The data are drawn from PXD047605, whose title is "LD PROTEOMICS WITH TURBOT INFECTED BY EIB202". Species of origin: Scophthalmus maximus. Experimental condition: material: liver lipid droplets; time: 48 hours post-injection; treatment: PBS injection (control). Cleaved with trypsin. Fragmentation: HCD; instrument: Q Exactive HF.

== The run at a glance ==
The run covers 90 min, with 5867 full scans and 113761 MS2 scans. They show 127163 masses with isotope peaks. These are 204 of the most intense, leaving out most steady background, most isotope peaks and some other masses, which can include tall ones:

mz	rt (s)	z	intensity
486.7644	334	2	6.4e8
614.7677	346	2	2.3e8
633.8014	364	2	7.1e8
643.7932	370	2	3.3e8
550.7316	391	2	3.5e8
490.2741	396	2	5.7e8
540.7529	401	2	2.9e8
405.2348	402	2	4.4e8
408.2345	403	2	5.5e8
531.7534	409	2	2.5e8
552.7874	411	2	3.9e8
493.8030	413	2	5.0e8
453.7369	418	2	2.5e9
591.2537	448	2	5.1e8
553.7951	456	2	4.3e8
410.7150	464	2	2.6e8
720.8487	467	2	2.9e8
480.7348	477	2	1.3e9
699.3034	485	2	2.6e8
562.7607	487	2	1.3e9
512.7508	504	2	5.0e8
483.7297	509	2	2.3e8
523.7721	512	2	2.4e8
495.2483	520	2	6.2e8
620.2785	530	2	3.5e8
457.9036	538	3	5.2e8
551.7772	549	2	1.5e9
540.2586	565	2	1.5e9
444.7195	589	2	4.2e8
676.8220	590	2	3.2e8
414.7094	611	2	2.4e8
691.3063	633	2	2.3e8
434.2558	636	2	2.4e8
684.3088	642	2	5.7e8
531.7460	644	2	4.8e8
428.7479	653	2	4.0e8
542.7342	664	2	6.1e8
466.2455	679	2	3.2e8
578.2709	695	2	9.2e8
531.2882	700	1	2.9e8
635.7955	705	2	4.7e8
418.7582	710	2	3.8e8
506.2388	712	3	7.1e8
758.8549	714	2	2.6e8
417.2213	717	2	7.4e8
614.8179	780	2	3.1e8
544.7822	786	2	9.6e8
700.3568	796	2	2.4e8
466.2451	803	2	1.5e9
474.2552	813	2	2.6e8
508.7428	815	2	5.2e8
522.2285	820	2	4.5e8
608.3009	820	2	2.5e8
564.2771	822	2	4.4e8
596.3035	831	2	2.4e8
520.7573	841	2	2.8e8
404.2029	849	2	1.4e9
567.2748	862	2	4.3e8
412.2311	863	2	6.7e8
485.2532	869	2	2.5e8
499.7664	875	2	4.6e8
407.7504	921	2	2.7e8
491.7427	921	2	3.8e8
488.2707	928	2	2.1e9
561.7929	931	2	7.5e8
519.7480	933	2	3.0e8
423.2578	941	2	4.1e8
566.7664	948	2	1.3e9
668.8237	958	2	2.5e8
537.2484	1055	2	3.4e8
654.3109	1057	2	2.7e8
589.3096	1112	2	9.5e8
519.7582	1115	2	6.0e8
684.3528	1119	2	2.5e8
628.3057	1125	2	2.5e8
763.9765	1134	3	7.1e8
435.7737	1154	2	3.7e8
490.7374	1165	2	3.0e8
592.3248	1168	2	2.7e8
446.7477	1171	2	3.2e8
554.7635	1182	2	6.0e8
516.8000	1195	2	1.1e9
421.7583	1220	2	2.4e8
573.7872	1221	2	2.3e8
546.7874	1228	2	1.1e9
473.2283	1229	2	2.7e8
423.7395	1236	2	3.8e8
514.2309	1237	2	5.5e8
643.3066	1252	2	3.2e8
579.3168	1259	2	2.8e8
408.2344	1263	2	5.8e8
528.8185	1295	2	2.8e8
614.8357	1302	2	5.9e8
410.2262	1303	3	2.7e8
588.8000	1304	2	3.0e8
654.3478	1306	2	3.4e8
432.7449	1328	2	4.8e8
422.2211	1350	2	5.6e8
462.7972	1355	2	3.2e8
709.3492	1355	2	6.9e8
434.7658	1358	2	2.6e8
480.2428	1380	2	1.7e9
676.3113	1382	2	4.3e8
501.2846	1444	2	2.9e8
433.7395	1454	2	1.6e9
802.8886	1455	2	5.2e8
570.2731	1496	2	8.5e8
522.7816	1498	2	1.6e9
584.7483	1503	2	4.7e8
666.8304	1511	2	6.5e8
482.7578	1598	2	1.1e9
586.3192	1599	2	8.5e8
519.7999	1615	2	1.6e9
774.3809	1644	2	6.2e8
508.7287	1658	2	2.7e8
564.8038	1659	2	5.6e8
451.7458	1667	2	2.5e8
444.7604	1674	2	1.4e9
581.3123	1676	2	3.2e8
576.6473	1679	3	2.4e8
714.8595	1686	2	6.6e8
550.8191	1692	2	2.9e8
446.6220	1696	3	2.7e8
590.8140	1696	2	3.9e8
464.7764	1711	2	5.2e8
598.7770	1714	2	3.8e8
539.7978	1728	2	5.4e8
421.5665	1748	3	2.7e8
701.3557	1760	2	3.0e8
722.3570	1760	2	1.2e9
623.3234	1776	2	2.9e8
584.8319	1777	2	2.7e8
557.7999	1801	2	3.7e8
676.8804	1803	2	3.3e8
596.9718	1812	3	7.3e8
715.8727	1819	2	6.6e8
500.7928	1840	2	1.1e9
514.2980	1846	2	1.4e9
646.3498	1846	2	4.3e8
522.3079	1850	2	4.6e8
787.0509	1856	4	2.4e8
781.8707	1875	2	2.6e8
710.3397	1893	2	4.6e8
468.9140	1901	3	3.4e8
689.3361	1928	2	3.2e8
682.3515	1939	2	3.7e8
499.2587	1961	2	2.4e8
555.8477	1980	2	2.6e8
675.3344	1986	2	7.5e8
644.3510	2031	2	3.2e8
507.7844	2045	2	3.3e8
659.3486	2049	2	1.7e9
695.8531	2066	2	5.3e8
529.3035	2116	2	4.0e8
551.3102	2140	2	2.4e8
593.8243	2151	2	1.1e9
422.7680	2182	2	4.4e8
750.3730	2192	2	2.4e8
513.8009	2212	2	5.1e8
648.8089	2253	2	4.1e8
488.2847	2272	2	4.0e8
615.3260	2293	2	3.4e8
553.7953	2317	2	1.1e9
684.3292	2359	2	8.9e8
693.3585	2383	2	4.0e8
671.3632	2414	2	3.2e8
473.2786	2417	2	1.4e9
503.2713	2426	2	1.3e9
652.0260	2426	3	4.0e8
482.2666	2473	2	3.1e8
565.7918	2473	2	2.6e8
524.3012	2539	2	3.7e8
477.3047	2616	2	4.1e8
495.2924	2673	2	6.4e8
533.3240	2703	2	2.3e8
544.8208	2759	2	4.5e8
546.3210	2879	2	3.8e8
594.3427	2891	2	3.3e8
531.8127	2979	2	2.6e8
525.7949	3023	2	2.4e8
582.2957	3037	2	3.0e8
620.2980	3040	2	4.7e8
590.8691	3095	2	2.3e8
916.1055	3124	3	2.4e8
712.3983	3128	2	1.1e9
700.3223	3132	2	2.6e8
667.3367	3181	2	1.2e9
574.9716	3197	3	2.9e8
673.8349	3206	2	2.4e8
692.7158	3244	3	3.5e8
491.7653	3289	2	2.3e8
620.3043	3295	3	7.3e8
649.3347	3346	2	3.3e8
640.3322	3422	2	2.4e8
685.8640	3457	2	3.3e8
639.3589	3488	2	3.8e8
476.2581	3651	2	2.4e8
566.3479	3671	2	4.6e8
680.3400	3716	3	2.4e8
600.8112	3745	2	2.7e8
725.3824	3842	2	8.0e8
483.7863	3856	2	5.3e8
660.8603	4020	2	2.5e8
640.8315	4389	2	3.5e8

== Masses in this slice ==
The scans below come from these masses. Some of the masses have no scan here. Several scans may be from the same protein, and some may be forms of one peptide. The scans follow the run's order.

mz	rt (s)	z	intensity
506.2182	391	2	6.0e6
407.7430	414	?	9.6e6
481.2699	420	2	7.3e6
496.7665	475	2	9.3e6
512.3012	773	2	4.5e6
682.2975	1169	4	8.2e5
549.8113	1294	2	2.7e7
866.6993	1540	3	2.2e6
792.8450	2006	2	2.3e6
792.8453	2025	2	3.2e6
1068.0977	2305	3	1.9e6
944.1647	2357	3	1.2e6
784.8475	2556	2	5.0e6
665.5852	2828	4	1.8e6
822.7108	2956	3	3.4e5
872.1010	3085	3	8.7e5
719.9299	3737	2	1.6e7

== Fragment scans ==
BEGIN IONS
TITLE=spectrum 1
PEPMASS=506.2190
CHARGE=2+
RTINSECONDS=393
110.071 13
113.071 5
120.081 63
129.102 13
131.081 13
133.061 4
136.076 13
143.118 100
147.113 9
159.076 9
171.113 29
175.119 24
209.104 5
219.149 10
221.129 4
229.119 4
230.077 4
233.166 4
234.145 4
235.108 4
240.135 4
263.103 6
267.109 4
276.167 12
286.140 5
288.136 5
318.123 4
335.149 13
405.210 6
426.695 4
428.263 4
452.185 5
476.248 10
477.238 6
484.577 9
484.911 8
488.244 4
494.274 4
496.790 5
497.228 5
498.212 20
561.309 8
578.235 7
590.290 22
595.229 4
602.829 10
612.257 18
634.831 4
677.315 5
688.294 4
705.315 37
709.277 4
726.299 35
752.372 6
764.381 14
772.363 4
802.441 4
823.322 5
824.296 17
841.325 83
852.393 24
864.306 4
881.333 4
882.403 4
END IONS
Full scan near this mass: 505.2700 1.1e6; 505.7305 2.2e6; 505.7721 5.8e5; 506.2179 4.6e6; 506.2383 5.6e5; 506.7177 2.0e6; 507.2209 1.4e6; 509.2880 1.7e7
Explained peaks: 175.119 [y1 +R]; 335.149 [y2 +C(cam)]; 498.212 [y3 +Y]; 612.257 [y4 +N]; 726.299 [y5 +N]; 841.325 [y6 +D]; 171.113 [b2 +GL]; 286.140 [b3 +D]; 318.123 [y2-NH3]; 595.229 [y4-NH3]; 709.277 [y5-NH3]; 823.322 [y6-H2O]; 824.296 [y6-NH3]; 143.118 [a2]; 229.119 [int(LD)]; 230.077 [int(DN)]; 136.076 [imm(Y)]
Shortlist:
1) GLDNNYC(cam)R: 0.99
Likely interfering peptide: GTFDNAETR/2 at m/z 505.73, with 159.076 [b2]; 276.167 [y2]; 405.210 [y3]; 476.248 [y4]; 590.290 [y5]; 705.315 [y6]

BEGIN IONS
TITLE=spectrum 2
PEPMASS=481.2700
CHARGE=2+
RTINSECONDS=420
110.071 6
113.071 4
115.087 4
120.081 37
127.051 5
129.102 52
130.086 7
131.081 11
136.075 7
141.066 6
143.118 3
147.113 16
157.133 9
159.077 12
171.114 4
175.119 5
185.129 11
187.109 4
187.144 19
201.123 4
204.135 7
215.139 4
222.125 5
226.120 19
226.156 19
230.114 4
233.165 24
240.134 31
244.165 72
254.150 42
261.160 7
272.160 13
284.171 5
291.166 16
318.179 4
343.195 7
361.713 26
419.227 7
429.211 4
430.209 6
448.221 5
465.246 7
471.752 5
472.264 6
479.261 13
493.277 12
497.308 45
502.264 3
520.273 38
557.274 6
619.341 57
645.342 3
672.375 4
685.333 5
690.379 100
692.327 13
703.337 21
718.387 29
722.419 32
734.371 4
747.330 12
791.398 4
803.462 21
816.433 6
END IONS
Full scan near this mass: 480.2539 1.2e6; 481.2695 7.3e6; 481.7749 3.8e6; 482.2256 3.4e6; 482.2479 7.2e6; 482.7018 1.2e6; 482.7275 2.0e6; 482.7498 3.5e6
Explained peaks: 147.113 [y1 +K]; 204.135 [y2 +G]; 291.166 [y3 +S]; 419.227 [y4 +Q]; 520.273 [y5 +T]; 619.341 [y6 +V]; 690.379 [y7 +A]; 803.462 [y8 +I]; 159.077 [b2 +GT]; 272.160 [b3 +I]; 343.195 [b4 +A]; 129.102 [y1-H2O]; 130.086 [y1-NH3]; 187.109 [y2-NH3]; 502.264 [y5-H2O]; 141.066 [b2-H2O]; 254.150 [b3-H2O]; 131.081 [a2]; 244.165 [a3]; 472.264 [precursor-H2O(2+)]; 143.118 [int(AV-CO)]; 157.133 [int(IA-CO)]; 171.114 [int(AV)]; 185.129 [int(IA)]; 187.144 [int(TI-CO)]; 201.123 [int(VT)]; 215.139 [int(TI)]; 230.114 [int(TQ)]
Shortlist:
1) GTIAVTQSGK: 0.99

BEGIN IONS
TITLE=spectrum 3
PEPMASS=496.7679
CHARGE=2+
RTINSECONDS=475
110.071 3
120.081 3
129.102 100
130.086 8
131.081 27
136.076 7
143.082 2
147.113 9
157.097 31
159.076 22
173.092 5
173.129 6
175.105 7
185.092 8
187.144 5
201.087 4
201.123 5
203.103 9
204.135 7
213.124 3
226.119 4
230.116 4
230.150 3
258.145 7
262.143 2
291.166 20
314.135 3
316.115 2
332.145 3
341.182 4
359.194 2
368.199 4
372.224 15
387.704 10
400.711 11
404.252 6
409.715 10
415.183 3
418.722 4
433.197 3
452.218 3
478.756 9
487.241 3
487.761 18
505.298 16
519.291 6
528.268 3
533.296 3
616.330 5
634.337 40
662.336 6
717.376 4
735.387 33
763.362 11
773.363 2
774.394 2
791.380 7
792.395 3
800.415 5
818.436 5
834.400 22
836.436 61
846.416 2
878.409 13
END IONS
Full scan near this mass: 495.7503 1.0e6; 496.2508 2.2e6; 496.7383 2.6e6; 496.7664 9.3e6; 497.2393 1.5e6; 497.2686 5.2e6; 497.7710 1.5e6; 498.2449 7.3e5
Explained peaks: 147.113 [y1 +K]; 204.135 [y2 +G]; 291.166 [y3 +S]; 404.252 [y4 +I]; 505.298 [y5 +T]; 634.337 [y6 +E]; 735.387 [y7 +T]; 368.199 [y7(2+)]; 836.436 [y8 +T]; 418.722 [y8(2+)]; 157.097 [b2 +GV]; 258.145 [b3 +T]; 359.194 [b4 +T]; 846.416 [b9]; 130.086 [y1-NH3]; 616.330 [y6-H2O]; 717.376 [y7-H2O]; 409.715 [y8-H2O(2+)]; 341.182 [b4-H2O]; 129.102 [a2]; 230.150 [a3]; 487.761 [precursor-H2O(2+)]; 173.129 [int(VT-CO)]; 185.092 [int(TT-H2O)]; 201.123 [int(VT)]; 203.103 [int(TT)]; 314.135 [int(TTE-H2O)]; 332.145 [int(TTE)]
Shortlist:
1) GVTTETISGK: 0.99
Likely interfering peptide: SAAEDFPQK/2 at m/z 496.74, with 159.076 [b2]; 230.116 [b3]; 372.224 [y3]; 519.291 [y4]; 763.362 [y6]; 834.400 [y7]

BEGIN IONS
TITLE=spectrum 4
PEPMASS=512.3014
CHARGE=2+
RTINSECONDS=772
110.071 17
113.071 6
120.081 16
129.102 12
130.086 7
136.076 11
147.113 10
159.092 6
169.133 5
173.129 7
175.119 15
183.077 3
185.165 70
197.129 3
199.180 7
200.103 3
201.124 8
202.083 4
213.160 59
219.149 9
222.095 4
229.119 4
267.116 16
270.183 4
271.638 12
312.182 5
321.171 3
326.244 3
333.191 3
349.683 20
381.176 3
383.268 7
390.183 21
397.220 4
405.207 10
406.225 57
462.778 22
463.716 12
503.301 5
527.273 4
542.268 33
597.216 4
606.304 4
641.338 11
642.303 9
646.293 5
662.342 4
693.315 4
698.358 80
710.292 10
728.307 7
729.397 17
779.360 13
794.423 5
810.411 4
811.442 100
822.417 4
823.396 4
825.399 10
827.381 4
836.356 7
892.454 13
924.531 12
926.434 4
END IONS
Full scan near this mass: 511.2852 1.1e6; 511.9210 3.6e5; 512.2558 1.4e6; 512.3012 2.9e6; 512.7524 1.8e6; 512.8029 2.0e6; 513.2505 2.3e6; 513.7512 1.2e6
Explained peaks: 175.119 [y1 +R]; 405.207 [y3 +TE]; 542.268 [y4 +H]; 271.638 [y4(2+)]; 641.338 [y5 +V]; 321.171 [y5(2+)]; 698.358 [y6 +G]; 349.683 [y6(2+)]; 811.442 [y7 +L]; 406.225 [y7(2+)]; 924.531 [y8 +L]; 213.160 [b2 +VL]; 326.244 [b3 +L]; 383.268 [b4 +G]; 794.423 [y7-NH3]; 397.220 [y7-H2O(2+)]; 185.165 [a2]; 503.301 [precursor-H2O(2+)]; 270.183 [int(LGV)]; 110.071 [imm(H)]
Shortlist:
1) VLLGVHTER: 0.99

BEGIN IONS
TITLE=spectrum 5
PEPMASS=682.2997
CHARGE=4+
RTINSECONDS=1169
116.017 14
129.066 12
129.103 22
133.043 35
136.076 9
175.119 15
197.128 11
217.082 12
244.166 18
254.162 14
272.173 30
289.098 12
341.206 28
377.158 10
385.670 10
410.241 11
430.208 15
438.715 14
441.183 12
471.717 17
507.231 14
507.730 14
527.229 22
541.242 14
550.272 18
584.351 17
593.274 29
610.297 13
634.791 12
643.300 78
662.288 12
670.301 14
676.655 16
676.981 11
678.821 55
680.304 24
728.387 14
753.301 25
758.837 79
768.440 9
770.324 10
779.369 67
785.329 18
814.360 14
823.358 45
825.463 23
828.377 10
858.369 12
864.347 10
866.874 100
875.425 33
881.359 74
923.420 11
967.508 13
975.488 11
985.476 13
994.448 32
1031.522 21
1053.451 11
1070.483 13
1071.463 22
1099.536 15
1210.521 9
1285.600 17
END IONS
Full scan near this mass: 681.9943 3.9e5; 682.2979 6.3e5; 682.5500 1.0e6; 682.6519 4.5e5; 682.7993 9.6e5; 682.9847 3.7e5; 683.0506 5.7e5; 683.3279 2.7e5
Explained peaks: 175.119 [y1 +R]; 272.173 [y2 +P]; 584.351 [y5 +PSK]; 341.206 [y6(2+) +P]; 768.440 [y7 +S]; 825.463 [y8 +G]; 985.476 [y9 +C(cam)]; 1099.536 [y10 +N]; 550.272 [y10(2+)]; 1285.600 [y12 +GE]; 643.300 [y12(2+)]; 678.821 [y13(2+) +A]; 758.837 [y14(2+) +C(cam)]; 823.358 [y15(2+) +E]; 866.874 [y16(2+) +S]; 923.420 [y17(2+) +I]; 430.208 [b3 +KWD]; 593.274 [b4 +Y]; 753.301 [b5 +C(cam)]; 377.158 [b5(2+)]; 881.359 [b6 +Q]; 441.183 [b6(2+)]; 994.448 [b7 +I]; 541.242 [b8(2+) +S]; 1210.521 [b9 +E]; 254.162 [y2-H2O]; 634.791 [y12-NH3(2+)]; 670.301 [y13-NH3(2+)]; 814.360 [y15-H2O(2+)]; 858.369 [y16-NH3(2+)]; 864.347 [b6-NH3]; 129.066 [int(AG)]; 217.082 [int(SE)]; 289.098 [int(C(cam)Q)]; 410.241 [int(PPSK)]; 133.043 [imm(C(cam))]; 136.076 [imm(Y)]
Shortlist:
1) KWDYC(cam)QISEC(cam)AGENC(cam)GSPPSKPR: 0.99
Likely interfering peptide: DAVHAADVPVGTQDQGM(ox)YR/3 at m/z 682.65, with 680.304 [b7]; 779.369 [b8]; 785.329 [y6]; 975.488 [b10]

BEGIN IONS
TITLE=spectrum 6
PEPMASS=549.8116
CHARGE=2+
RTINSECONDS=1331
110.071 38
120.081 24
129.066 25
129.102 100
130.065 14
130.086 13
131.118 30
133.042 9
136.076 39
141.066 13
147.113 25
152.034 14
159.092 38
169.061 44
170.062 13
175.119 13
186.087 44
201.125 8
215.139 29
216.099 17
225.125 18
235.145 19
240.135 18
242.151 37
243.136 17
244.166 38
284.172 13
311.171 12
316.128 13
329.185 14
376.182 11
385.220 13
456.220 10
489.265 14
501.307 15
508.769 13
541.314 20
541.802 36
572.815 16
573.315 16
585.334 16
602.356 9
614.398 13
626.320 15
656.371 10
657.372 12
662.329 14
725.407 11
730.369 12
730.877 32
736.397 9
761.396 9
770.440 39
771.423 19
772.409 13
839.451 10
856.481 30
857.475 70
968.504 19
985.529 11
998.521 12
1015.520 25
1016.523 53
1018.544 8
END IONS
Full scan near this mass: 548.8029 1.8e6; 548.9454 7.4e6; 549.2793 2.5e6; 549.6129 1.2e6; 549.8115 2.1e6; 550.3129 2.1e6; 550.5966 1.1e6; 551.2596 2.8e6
Explained peaks: 147.113 [y1 +K]; 376.182 [y3 +ND]; 489.265 [y4 +I]; 602.356 [y5 +L]; 770.440 [y7 +PA]; 857.475 [y8 +S]; 985.529 [y9 +Q]; 242.151 [b2 +LQ]; 329.185 [b3 +S]; 129.102 [y1-H2O]; 130.086 [y1-NH3]; 968.504 [y9-NH3]; 225.125 [b2-NH3]; 311.171 [b3-H2O]
Shortlist:
1) LQSPALINDK: 0.99

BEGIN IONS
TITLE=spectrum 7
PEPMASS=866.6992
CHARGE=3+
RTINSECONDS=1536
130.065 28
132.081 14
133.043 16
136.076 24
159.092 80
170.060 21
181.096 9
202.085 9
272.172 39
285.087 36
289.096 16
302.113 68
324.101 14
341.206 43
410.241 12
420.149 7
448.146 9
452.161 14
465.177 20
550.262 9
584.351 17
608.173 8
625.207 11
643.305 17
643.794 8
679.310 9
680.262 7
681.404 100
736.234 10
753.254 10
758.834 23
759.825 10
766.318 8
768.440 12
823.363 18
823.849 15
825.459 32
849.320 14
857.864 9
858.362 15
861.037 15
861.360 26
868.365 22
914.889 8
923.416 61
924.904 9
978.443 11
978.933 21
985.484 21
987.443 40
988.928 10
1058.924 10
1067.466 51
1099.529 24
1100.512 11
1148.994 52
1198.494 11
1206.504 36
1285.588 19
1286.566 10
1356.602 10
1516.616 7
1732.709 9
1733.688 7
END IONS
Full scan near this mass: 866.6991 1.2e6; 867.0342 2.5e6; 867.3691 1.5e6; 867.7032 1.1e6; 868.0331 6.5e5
Relative to scan 5, the neutral mass is about 128.09 Da lighter. Recurring here: scan 5's y9, y10, y10(2+), y12, y12(2+), y14(2+), y15(2+) and y17(2+). Moved by the same mass: scan 5's b3 to 302.113 (b2 here), b4 to 465.177 (b3 here), b5 to 625.207 (b4 here).
Explained peaks: 272.172 [y2 +PR]; 584.351 [y5 +PSK]; 681.404 [y6 +P]; 341.206 [y6(2+)]; 768.440 [y7 +S]; 825.459 [y8 +G]; 985.484 [y9 +C(cam)]; 1099.529 [y10 +N]; 550.262 [y10(2+)]; 1285.588 [y12 +GE]; 643.305 [y12(2+)]; 758.834 [y14(2+) +C(cam)A]; 823.363 [y15(2+) +E]; 923.416 [y17(2+) +IS]; 987.443 [y18(2+) +Q]; 1067.466 [y19(2+) +C(cam)]; 1148.994 [y20(2+) +Y]; 1206.504 [y21(2+) +D]; 302.113 [b2 +WD]; 465.177 [b3 +Y]; 625.207 [b4 +C(cam)]; 857.864 [y16-H2O(2+)]; 858.362 [y16-NH3(2+)]; 914.889 [y17-NH3(2+)]; 978.443 [y18-H2O(2+)]; 978.933 [y18-NH3(2+)]; 736.234 [b5-NH3]; 849.320 [b6-NH3]; 289.096 [int(C(cam)Q)]; 324.101 [int(YC(cam))]; 410.241 [int(PPSK)]; 448.146 [int(SEC(cam)A)]; 452.161 [int(YC(cam)Q)]; 133.043 [imm(C(cam))]; 136.076 [imm(Y)]; 159.092 [imm(W)]
Shortlist:
1) WDYC(cam)QISEC(cam)AGENC(cam)GSPPSKPR: 0.99

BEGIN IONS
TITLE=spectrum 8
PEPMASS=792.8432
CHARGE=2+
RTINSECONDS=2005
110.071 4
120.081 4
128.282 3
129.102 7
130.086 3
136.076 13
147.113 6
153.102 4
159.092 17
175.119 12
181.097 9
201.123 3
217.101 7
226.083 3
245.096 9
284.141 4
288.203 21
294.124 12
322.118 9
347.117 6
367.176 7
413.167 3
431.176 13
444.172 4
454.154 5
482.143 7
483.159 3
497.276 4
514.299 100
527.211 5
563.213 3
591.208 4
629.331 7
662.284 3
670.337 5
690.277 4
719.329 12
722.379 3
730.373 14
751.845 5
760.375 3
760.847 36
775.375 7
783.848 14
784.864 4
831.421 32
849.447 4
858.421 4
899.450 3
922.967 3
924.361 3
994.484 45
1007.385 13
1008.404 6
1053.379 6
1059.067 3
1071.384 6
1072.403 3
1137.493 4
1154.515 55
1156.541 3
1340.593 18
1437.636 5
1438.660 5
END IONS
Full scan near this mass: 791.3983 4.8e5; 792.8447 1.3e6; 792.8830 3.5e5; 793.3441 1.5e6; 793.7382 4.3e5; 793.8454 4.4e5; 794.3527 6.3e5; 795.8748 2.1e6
Explained peaks: 175.119 [y1 +R]; 288.203 [y2 +I]; 514.299 [y4 +PE]; 629.331 [y5 +D]; 730.373 [y6 +T]; 831.421 [y7 +T]; 994.484 [y8 +Y]; 1154.515 [y9 +C(cam)]; 1340.593 [y10 +W]; 1437.636 [y11 +P]; 719.329 [y11(2+)]; 245.096 [b2 +M(ox)P]; 431.176 [b3 +W]; 591.208 [b4 +C(cam)]; 1071.384 [b8]; 497.276 [y4-NH3]; 1137.493 [y9-NH3]; 662.284 [y10-NH3(2+)]; 181.097 [b2-CH4SO]; 367.176 [b3-CH4SO]; 413.167 [b3-H2O]; 527.211 [b4-CH4SO]; 1053.379 [b8-H2O]; 217.101 [a2]; 563.213 [a4]; 760.847 [precursor-CH4SO(2+)]; 284.141 [int(PW)]; 347.117 [int(WC(cam))]; 444.172 [int(PWC(cam))]; 136.076 [imm(Y)]; 159.092 [imm(W)]
Shortlist:
1) M(ox)PWC(cam)YTTDPEIR: 0.99

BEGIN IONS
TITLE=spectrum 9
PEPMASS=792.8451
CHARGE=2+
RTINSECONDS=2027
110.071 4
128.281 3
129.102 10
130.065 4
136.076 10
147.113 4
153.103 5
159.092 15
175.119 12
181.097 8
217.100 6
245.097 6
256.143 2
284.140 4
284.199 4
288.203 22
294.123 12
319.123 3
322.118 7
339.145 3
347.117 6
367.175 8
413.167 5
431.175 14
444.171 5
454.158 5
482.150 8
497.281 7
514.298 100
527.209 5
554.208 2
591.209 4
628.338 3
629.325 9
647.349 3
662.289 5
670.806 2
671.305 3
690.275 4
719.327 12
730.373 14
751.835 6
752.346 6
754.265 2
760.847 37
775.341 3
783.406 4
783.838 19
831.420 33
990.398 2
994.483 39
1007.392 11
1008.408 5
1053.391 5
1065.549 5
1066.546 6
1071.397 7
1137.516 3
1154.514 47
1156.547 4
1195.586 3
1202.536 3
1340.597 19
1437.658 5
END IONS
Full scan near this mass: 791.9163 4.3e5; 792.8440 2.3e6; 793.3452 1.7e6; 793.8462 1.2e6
The same precursor as scan 8 and at about the same time. Recurring here: scan 8's y5, y6, y7, y8, y9, y10, y11 and y11(2+).
Explained peaks: 175.119 [y1 +R]; 288.203 [y2 +I]; 514.298 [y4 +PE]; 629.325 [y5 +D]; 730.373 [y6 +T]; 831.420 [y7 +T]; 994.483 [y8 +Y]; 1154.514 [y9 +C(cam)]; 1340.597 [y10 +W]; 670.806 [y10(2+)]; 1437.658 [y11 +P]; 719.327 [y11(2+)]; 245.097 [b2 +M(ox)P]; 431.175 [b3 +W]; 591.209 [b4 +C(cam)]; 754.265 [b5 +Y]; 1071.397 [b8 +TTD]; 662.289 [y10-NH3(2+)]; 181.097 [b2-CH4SO]; 367.175 [b3-CH4SO]; 413.167 [b3-H2O]; 527.209 [b4-CH4SO]; 690.275 [b5-CH4SO]; 1007.392 [b8-CH4SO]; 1053.391 [b8-H2O]; 217.100 [a2]; 760.847 [precursor-CH4SO(2+)]; 783.838 [precursor-H2O(2+)]; 256.143 [int(PW-CO)]; 284.140 [int(PW)]; 319.123 [int(WC(cam)-CO)]; 347.117 [int(WC(cam))]; 444.171 [int(PWC(cam))]; 136.076 [imm(Y)]; 159.092 [imm(W)]; 671.305 [y10(2+) M+1]
Shortlist:
1) M(ox)PWC(cam)YTTDPEIR: 0.99

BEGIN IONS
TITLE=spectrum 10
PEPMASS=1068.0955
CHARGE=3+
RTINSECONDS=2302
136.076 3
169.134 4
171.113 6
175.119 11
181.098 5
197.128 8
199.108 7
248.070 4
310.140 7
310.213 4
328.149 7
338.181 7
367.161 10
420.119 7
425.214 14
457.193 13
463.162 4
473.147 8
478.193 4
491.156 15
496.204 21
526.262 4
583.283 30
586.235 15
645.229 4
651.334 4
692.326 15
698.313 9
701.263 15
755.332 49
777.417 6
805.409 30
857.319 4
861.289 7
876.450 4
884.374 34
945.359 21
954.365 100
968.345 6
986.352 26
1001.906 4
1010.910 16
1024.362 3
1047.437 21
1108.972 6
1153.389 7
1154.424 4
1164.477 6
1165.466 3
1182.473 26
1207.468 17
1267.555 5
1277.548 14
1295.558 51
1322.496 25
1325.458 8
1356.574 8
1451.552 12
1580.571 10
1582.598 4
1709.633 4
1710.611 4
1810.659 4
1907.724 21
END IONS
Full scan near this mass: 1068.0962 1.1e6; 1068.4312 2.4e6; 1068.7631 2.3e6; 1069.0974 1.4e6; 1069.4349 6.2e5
Explained peaks: 175.119 [y1 +R]; 338.181 [y2 +Y]; 425.214 [y3 +S]; 526.262 [y4 +T]; 583.283 [y5 +G]; 698.313 [y6 +D]; 755.332 [y7 +G]; 884.374 [y8 +E]; 1047.437 [y9 +Y]; 1207.468 [y10 +C(cam)]; 1322.496 [y11 +D]; 1580.571 [y13 +EE]; 1709.633 [y14 +E]; 1810.659 [y15 +T]; 1907.724 [y16 +P]; 954.365 [y16(2+)]; 1010.910 [y17(2+) +I]; 1108.972 [y19(2+) +PV]; 1356.574 [y24(2+)]; 248.070 [b2 +SC(cam)]; 420.119 [b4 +GD]; 491.156 [b5 +A]; 645.229 [b7 +PG]; 986.352 [b10 +PDE]; 1182.473 [b12 +PV]; 1295.558 [b13 +I]; 945.359 [y16-H2O(2+)]; 1001.906 [y17-H2O(2+)]; 473.147 [b5-H2O]; 968.345 [b10-H2O]; 1277.548 [b13-H2O]; 463.162 [a5]; 1267.555 [a13]; 169.134 [int(PV-CO)]; 171.113 [int(PT-CO)]; 181.098 [int(PT-H2O)]; 197.128 [int(PV)]; 199.108 [int(PT)]; 310.140 [int(PTE-H2O)]; 310.213 [int(PVI)]; 328.149 [int(PTE)]; 367.161 [int(PGPD)]; 457.193 [int(PTEE)]; 496.204 [int(PGPDE)]; 586.235 [int(PTEEE)]; 651.334 [int(PDEPVI)]; 701.263 [int(PTEEED)]; 136.076 [imm(Y)]
Shortlist:
1) SC(cam)GDAPGPDEPVIPTEEEDC(cam)YEGDGTSYR: 0.99

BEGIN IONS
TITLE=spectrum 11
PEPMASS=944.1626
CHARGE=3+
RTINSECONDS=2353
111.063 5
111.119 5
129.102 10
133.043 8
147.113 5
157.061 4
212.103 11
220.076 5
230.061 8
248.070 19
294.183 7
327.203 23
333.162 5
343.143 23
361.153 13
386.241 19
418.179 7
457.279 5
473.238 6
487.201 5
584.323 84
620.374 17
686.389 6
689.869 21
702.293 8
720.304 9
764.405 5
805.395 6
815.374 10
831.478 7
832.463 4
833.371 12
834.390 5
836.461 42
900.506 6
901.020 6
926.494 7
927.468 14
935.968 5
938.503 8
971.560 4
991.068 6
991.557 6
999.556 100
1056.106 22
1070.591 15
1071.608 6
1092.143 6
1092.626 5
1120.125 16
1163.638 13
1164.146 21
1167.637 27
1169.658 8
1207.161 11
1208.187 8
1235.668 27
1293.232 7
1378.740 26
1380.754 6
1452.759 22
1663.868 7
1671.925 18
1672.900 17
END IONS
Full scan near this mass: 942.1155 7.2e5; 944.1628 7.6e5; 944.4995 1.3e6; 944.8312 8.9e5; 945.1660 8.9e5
Explained peaks: 147.113 [y1 +K]; 386.241 [y4 +PAA]; 457.279 [y5 +A]; 686.389 [y7 +TQ]; 1070.591 [y11]; 1167.637 [y12 +P]; 584.323 [y12(2+)]; 1378.740 [y14 +PN]; 689.869 [y14(2+)]; 1671.925 [y17 +PPV]; 836.461 [y17(2+)]; 900.506 [y18(2+) +K]; 999.556 [y20(2+) +PT]; 1056.106 [y21(2+) +L]; 1120.125 [y23(2+) +GA]; 1163.638 [y24(2+) +S]; 1207.161 [y25(2+) +S]; 1235.668 [y26(2+) +G]; 248.070 [b2 +C(cam)S]; 361.153 [b3 +I]; 418.179 [b4 +G]; 720.304 [b8]; 833.371 [b9 +L]; 1452.759 [b15]; 1663.868 [b17 +PN]; 129.102 [y1-H2O]; 230.061 [b2-H2O]; 343.143 [b3-H2O]; 487.201 [b5-H2O]; 702.293 [b8-H2O]; 815.374 [b9-H2O]; 133.043 [a1]; 220.076 [a2]; 333.162 [a3]; 805.395 [a9]; 938.503 [precursor-NH3(3+)]; 212.103 [int(PN)]; 294.183 [int(PPV)]; 327.203 [int(PTK)]; 620.374 [int(PTKPPV)]; 1164.146 [y24(2+) M+1]
Shortlist:
1) C(cam)SIGSSGALPTKPPVPNPPSTVTQAPAAK: 0.99

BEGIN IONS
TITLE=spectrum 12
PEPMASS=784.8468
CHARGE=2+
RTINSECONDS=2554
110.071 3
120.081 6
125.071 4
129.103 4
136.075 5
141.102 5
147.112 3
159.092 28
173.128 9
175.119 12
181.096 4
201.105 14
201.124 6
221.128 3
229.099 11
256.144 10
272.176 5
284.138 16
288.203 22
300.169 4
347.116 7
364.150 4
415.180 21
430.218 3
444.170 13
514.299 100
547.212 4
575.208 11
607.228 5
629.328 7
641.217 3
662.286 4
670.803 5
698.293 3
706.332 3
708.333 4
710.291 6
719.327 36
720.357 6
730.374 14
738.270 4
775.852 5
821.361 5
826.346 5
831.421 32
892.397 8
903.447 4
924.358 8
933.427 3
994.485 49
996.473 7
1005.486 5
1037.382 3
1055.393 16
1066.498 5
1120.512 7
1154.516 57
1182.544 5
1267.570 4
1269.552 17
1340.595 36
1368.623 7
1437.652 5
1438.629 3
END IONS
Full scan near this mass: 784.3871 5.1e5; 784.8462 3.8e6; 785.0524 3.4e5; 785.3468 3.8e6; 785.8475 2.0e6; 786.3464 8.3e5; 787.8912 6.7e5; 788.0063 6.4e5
Against scan 8, the neutral mass is about 15.99 Da lighter. Recurring here: scan 8's y5, y6, y7, y8, y9, y10, y11 and y11(2+). Moved by the same mass: scan 8's b2 to 229.099, b3 to 415.180, b4 to 575.208, b8 to 1055.393.
Explained peaks: 175.119 [y1 +R]; 288.203 [y2 +I]; 514.299 [y4 +PE]; 629.328 [y5 +D]; 730.374 [y6 +T]; 831.421 [y7 +T]; 994.485 [y8 +Y]; 1154.516 [y9 +C(cam)]; 1340.595 [y10 +W]; 670.803 [y10(2+)]; 1437.652 [y11 +P]; 719.327 [y11(2+)]; 229.099 [b2 +MP]; 415.180 [b3 +W]; 575.208 [b4 +C(cam)]; 738.270 [b5 +Y]; 1055.393 [b8 +TTD]; 662.286 [y10-NH3(2+)]; 1037.382 [b8-H2O]; 201.105 [a2]; 547.212 [a4]; 256.144 [int(PW-CO)]; 284.138 [int(PW)]; 347.116 [int(WC(cam))]; 444.170 [int(PWC(cam))]; 136.075 [imm(Y)]; 159.092 [imm(W)]
Shortlist:
1) MPWC(cam)YTTDPEIR: 0.99

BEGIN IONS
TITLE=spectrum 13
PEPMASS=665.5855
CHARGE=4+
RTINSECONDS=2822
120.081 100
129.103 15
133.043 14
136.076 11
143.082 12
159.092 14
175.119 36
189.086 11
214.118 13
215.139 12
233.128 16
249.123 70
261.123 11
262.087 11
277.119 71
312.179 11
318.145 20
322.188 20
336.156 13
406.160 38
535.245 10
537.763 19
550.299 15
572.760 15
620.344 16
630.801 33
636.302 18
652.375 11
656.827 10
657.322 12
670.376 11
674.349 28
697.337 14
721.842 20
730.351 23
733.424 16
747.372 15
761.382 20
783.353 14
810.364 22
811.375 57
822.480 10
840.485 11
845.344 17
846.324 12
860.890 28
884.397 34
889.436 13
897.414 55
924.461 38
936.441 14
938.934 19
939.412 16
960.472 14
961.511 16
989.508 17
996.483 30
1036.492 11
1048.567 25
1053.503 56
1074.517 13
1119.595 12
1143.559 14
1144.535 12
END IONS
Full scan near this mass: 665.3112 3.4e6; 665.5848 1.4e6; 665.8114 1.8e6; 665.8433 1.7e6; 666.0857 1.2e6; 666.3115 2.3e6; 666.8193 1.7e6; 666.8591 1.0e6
Explained peaks: 175.119 [y1 +R]; 312.179 [y2 +H]; 674.349 [y5 +PHQ]; 761.382 [y6 +S]; 889.436 [y7 +Q]; 960.472 [y8 +A]; 1074.517 [y9 +N]; 537.763 [y9(2+)]; 630.801 [y10(2+) +W]; 730.351 [y12(2+) +QA]; 810.364 [y13(2+) +C(cam)]; 860.890 [y14(2+) +T]; 938.934 [y16(2+) +GV]; 670.376 [b7]; 840.485 [b9 +LG]; 657.322 [y5-NH3]; 721.842 [y12-NH3(2+)]; 652.375 [b7-H2O]; 822.480 [b9-H2O]; 133.043 [imm(C(cam))]; 159.092 [imm(W)]
Shortlist:
1) GPTSITILGVTC(cam)QAWNAQSPHQHR: 0.99
Likely interfering peptide: FEELNM(ox)DLFR/2 at m/z 665.31, with 277.119 [b2]; 322.188 [y2]; 406.160 [b3]; 550.299 [y4]; 697.337 [y5]; 811.375 [y6]; 924.461 [y7]; 1053.503 [y8]

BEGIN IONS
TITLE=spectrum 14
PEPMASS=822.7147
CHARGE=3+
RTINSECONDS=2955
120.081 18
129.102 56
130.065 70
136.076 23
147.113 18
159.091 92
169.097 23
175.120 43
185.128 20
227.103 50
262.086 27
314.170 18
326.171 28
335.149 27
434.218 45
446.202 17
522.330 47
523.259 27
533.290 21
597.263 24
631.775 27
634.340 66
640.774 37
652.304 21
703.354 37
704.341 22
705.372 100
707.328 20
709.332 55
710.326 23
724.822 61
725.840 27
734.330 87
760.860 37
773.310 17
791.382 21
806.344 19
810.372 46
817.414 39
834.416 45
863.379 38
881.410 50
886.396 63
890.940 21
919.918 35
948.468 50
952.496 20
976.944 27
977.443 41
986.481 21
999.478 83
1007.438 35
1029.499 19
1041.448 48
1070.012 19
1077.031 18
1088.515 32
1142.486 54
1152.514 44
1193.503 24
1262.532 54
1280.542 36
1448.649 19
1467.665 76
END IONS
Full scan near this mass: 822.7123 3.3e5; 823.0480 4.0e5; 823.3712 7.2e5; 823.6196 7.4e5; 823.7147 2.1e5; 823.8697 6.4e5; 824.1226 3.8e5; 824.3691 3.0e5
Explained peaks: 175.120 [y1 +R]; 523.259 [y5]; 652.304 [y6 +E]; 709.332 [y7 +G]; 810.372 [y8 +T]; 881.410 [y9 +A]; 1041.448 [y10 +C(cam)]; 1142.486 [y11 +T]; 1467.665 [y14 +PEV]; 734.330 [y14(2+)]; 262.086 [b2 +C(cam)T]; 773.310 [b7]; 886.396 [b8 +I]; 999.478 [b9 +I]; 986.481 [y19-NH3(2+)]; 326.171 [int(PEV)]; 522.330 [int(PPTII)]; 136.076 [imm(Y)]
Shortlist:
1) C(cam)TSEPPTIIPEVTC(cam)ATGEGGAYR: 0.99

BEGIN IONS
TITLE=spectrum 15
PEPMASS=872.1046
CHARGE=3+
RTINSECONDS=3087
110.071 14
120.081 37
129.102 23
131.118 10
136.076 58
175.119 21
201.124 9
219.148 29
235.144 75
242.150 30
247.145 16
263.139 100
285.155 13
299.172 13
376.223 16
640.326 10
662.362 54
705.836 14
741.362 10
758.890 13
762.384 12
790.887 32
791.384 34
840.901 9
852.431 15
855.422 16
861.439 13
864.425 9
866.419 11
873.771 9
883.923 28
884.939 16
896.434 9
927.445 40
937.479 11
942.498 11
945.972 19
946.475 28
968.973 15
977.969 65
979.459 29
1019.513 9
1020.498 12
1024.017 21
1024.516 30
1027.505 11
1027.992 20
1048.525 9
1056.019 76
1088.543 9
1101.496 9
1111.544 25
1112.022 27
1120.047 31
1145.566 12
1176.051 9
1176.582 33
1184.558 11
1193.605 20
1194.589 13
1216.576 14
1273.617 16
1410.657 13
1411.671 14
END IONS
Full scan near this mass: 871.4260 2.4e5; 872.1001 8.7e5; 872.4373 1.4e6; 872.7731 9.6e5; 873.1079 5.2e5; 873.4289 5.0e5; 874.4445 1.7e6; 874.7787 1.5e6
Explained peaks: 175.119 [y1 +R]; 662.362 [y6]; 1193.605 [y11]; 1410.657 [y13 +GC(cam)]; 705.836 [y13(2+)]; 762.384 [y14(2+) +L]; 790.887 [y15(2+) +G]; 883.923 [y16(2+) +W]; 927.445 [y17(2+) +S]; 977.969 [y18(2+) +T]; 1027.505 [y19(2+) +V]; 1056.019 [y20(2+) +G]; 1120.047 [y21(2+) +Q]; 1176.582 [y22(2+) +L]; 263.139 [b2 +YV]; 376.223 [b3 +L]; 758.890 [y15-CH4SO(2+)]; 945.972 [y18-CH4SO(2+)]; 968.973 [y18-H2O(2+)]; 1024.017 [y20-CH4SO(2+)]; 235.144 [a2]; 866.419 [precursor-NH3(3+)]; 201.124 [int(VT)]; 242.150 [int(LQ)]; 285.155 [int(QGV)]; 299.172 [int(LQG)]; 136.076 [imm(Y)]; 791.384 [y15(2+) M+1]; 946.475 [y18-CH4SO(2+) M+1]; 1024.516 [y20-CH4SO(2+) M+1]; 1411.671 [y13 M+1]
Shortlist:
1) YVLQGVTSWGLGC(cam)ANAM(ox)KPGVYAR: 0.99

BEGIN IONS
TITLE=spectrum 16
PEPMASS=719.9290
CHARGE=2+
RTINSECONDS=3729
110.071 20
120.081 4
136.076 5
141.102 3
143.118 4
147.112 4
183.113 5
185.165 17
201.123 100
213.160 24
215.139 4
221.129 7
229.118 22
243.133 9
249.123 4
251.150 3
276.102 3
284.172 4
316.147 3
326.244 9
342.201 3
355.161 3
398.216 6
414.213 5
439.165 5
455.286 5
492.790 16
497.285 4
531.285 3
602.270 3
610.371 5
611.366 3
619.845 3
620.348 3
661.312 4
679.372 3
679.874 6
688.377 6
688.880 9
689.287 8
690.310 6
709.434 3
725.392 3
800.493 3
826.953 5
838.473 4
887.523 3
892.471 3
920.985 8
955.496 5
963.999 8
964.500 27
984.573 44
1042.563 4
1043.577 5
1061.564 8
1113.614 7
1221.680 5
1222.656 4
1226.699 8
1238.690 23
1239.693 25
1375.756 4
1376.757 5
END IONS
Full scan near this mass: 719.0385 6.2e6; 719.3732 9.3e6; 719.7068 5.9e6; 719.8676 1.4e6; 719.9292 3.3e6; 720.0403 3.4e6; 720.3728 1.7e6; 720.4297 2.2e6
Explained peaks: 147.112 [y1 +K]; 800.493 [y8]; 887.523 [y9 +S]; 984.573 [y10 +P]; 492.790 [y10(2+)]; 1113.614 [y11 +E]; 1226.699 [y12 +L]; 213.160 [b2 +LV]; 326.244 [b3 +L]; 455.286 [b4 +E]; 185.165 [a2]; 342.201 [int(VLE)]
Shortlist:
1) LVLEPSGADIALLK: 0.90
Likely interfering peptide: DLSGMYIHPVGFEVLVNHK/3 at m/z 719.04, with 229.118 [b2]; 284.172 [y2]; 398.216 [y3]; 497.285 [y4]; 610.371 [y5]; 709.434 [y6]; 838.473 [y7]; 1042.563 [y9]; 1238.690 [y11]; 1375.756 [y12]

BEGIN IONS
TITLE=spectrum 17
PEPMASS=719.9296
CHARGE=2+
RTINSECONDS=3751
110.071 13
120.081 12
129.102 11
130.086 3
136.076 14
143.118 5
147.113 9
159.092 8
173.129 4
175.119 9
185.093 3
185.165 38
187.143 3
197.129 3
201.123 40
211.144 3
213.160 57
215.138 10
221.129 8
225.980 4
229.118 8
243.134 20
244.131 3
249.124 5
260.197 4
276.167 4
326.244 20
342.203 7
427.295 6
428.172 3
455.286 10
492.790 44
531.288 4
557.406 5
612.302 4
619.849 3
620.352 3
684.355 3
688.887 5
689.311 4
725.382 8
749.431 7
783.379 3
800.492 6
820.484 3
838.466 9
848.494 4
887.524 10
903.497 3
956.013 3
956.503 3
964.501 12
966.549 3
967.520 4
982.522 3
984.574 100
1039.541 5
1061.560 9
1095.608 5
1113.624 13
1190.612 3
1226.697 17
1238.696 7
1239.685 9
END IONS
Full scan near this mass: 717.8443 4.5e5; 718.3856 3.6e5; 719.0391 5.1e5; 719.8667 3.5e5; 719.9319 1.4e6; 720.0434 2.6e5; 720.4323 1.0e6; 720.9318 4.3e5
Same precursor as scan 16 and at about the same time. Shared peaks include scan 16's b4, y1, y8, y9, y10, y10(2+), y11 and y12.
Explained peaks: 147.113 [y1 +K]; 260.197 [y2 +L]; 557.406 [y5 +IAL]; 800.492 [y8 +GAD]; 887.524 [y9 +S]; 984.574 [y10 +P]; 492.790 [y10(2+)]; 1113.624 [y11 +E]; 1226.697 [y12 +L]; 213.160 [b2 +LV]; 326.244 [b3 +L]; 455.286 [b4 +E]; 129.102 [y1-H2O]; 130.086 [y1-NH3]; 427.295 [y4-NH3]; 1095.608 [y11-H2O]; 185.165 [a2]; 185.093 [int(PS)]; 201.123 [int(DI-CO)]; 215.138 [int(LE-CO)]; 229.118 [int(DI)]; 243.134 [int(LE)]; 342.203 [int(VLE)]
Shortlist:
1) LVLEPSGADIALLK: 0.99

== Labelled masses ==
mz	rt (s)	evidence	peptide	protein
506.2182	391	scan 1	GLDNNYC(cam)R	Plasminogen (A0A2U9CUM9)
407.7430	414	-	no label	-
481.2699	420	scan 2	GTIAVTQSGK	Plasminogen (A0A2U9CUM9)
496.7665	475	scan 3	GVTTETISGK	Plasminogen (A0A2U9CUM9)
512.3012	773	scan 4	VLLGVHTER	Plasminogen (A0A2U9CUM9)
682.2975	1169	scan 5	KWDYC(cam)QISEC(cam)AGENC(cam)GSPPSKPR	Plasminogen (A0A2U9CUM9)
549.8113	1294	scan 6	LQSPALINDK	Plasminogen (A0A2U9CUM9)
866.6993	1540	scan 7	WDYC(cam)QISEC(cam)AGENC(cam)GSPPSKPR	Plasminogen (A0A2U9CUM9)
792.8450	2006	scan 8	M(ox)PWC(cam)YTTDPEIR	Plasminogen (A0A2U9CUM9)
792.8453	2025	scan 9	M(ox)PWC(cam)YTTDPEIR	Plasminogen (A0A2U9CUM9)
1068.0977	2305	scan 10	SC(cam)GDAPGPDEPVIPTEEEDC(cam)YEGDGTSYR	Plasminogen (A0A2U9CUM9)
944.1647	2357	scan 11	C(cam)SIGSSGALPTKPPVPNPPSTVTQAPAAK	Plasminogen (A0A2U9CUM9)
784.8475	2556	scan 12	MPWC(cam)YTTDPEIR	Plasminogen (A0A2U9CUM9)
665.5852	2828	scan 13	GPTSITILGVTC(cam)QAWNAQSPHQHR	Plasminogen (A0A2U9CUM9)
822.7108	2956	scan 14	C(cam)TSEPPTIIPEVTC(cam)ATGEGGAYR	Plasminogen (A0A2U9CUM9)
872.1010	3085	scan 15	YVLQGVTSWGLGC(cam)ANAM(ox)KPGVYAR	Plasminogen (A0A2U9CUM9)
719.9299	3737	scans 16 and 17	LVLEPSGADIALLK	Plasminogen (A0A2U9CUM9)

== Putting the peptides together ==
- Scans 1, 2, 3, 4, 5, 6, 7, 8, 9, 10, 11, 12, 13, 14, 15, 16 and 17: 14 peptides of Plasminogen (SMAX5B_000212, A0A2U9CUM9). These scans cover residues 262-294, 318-325, 332-343, 351-389, 447-475, 487-510, 547-569, 629-637, 651-674 and 766-789 of its 804 residues.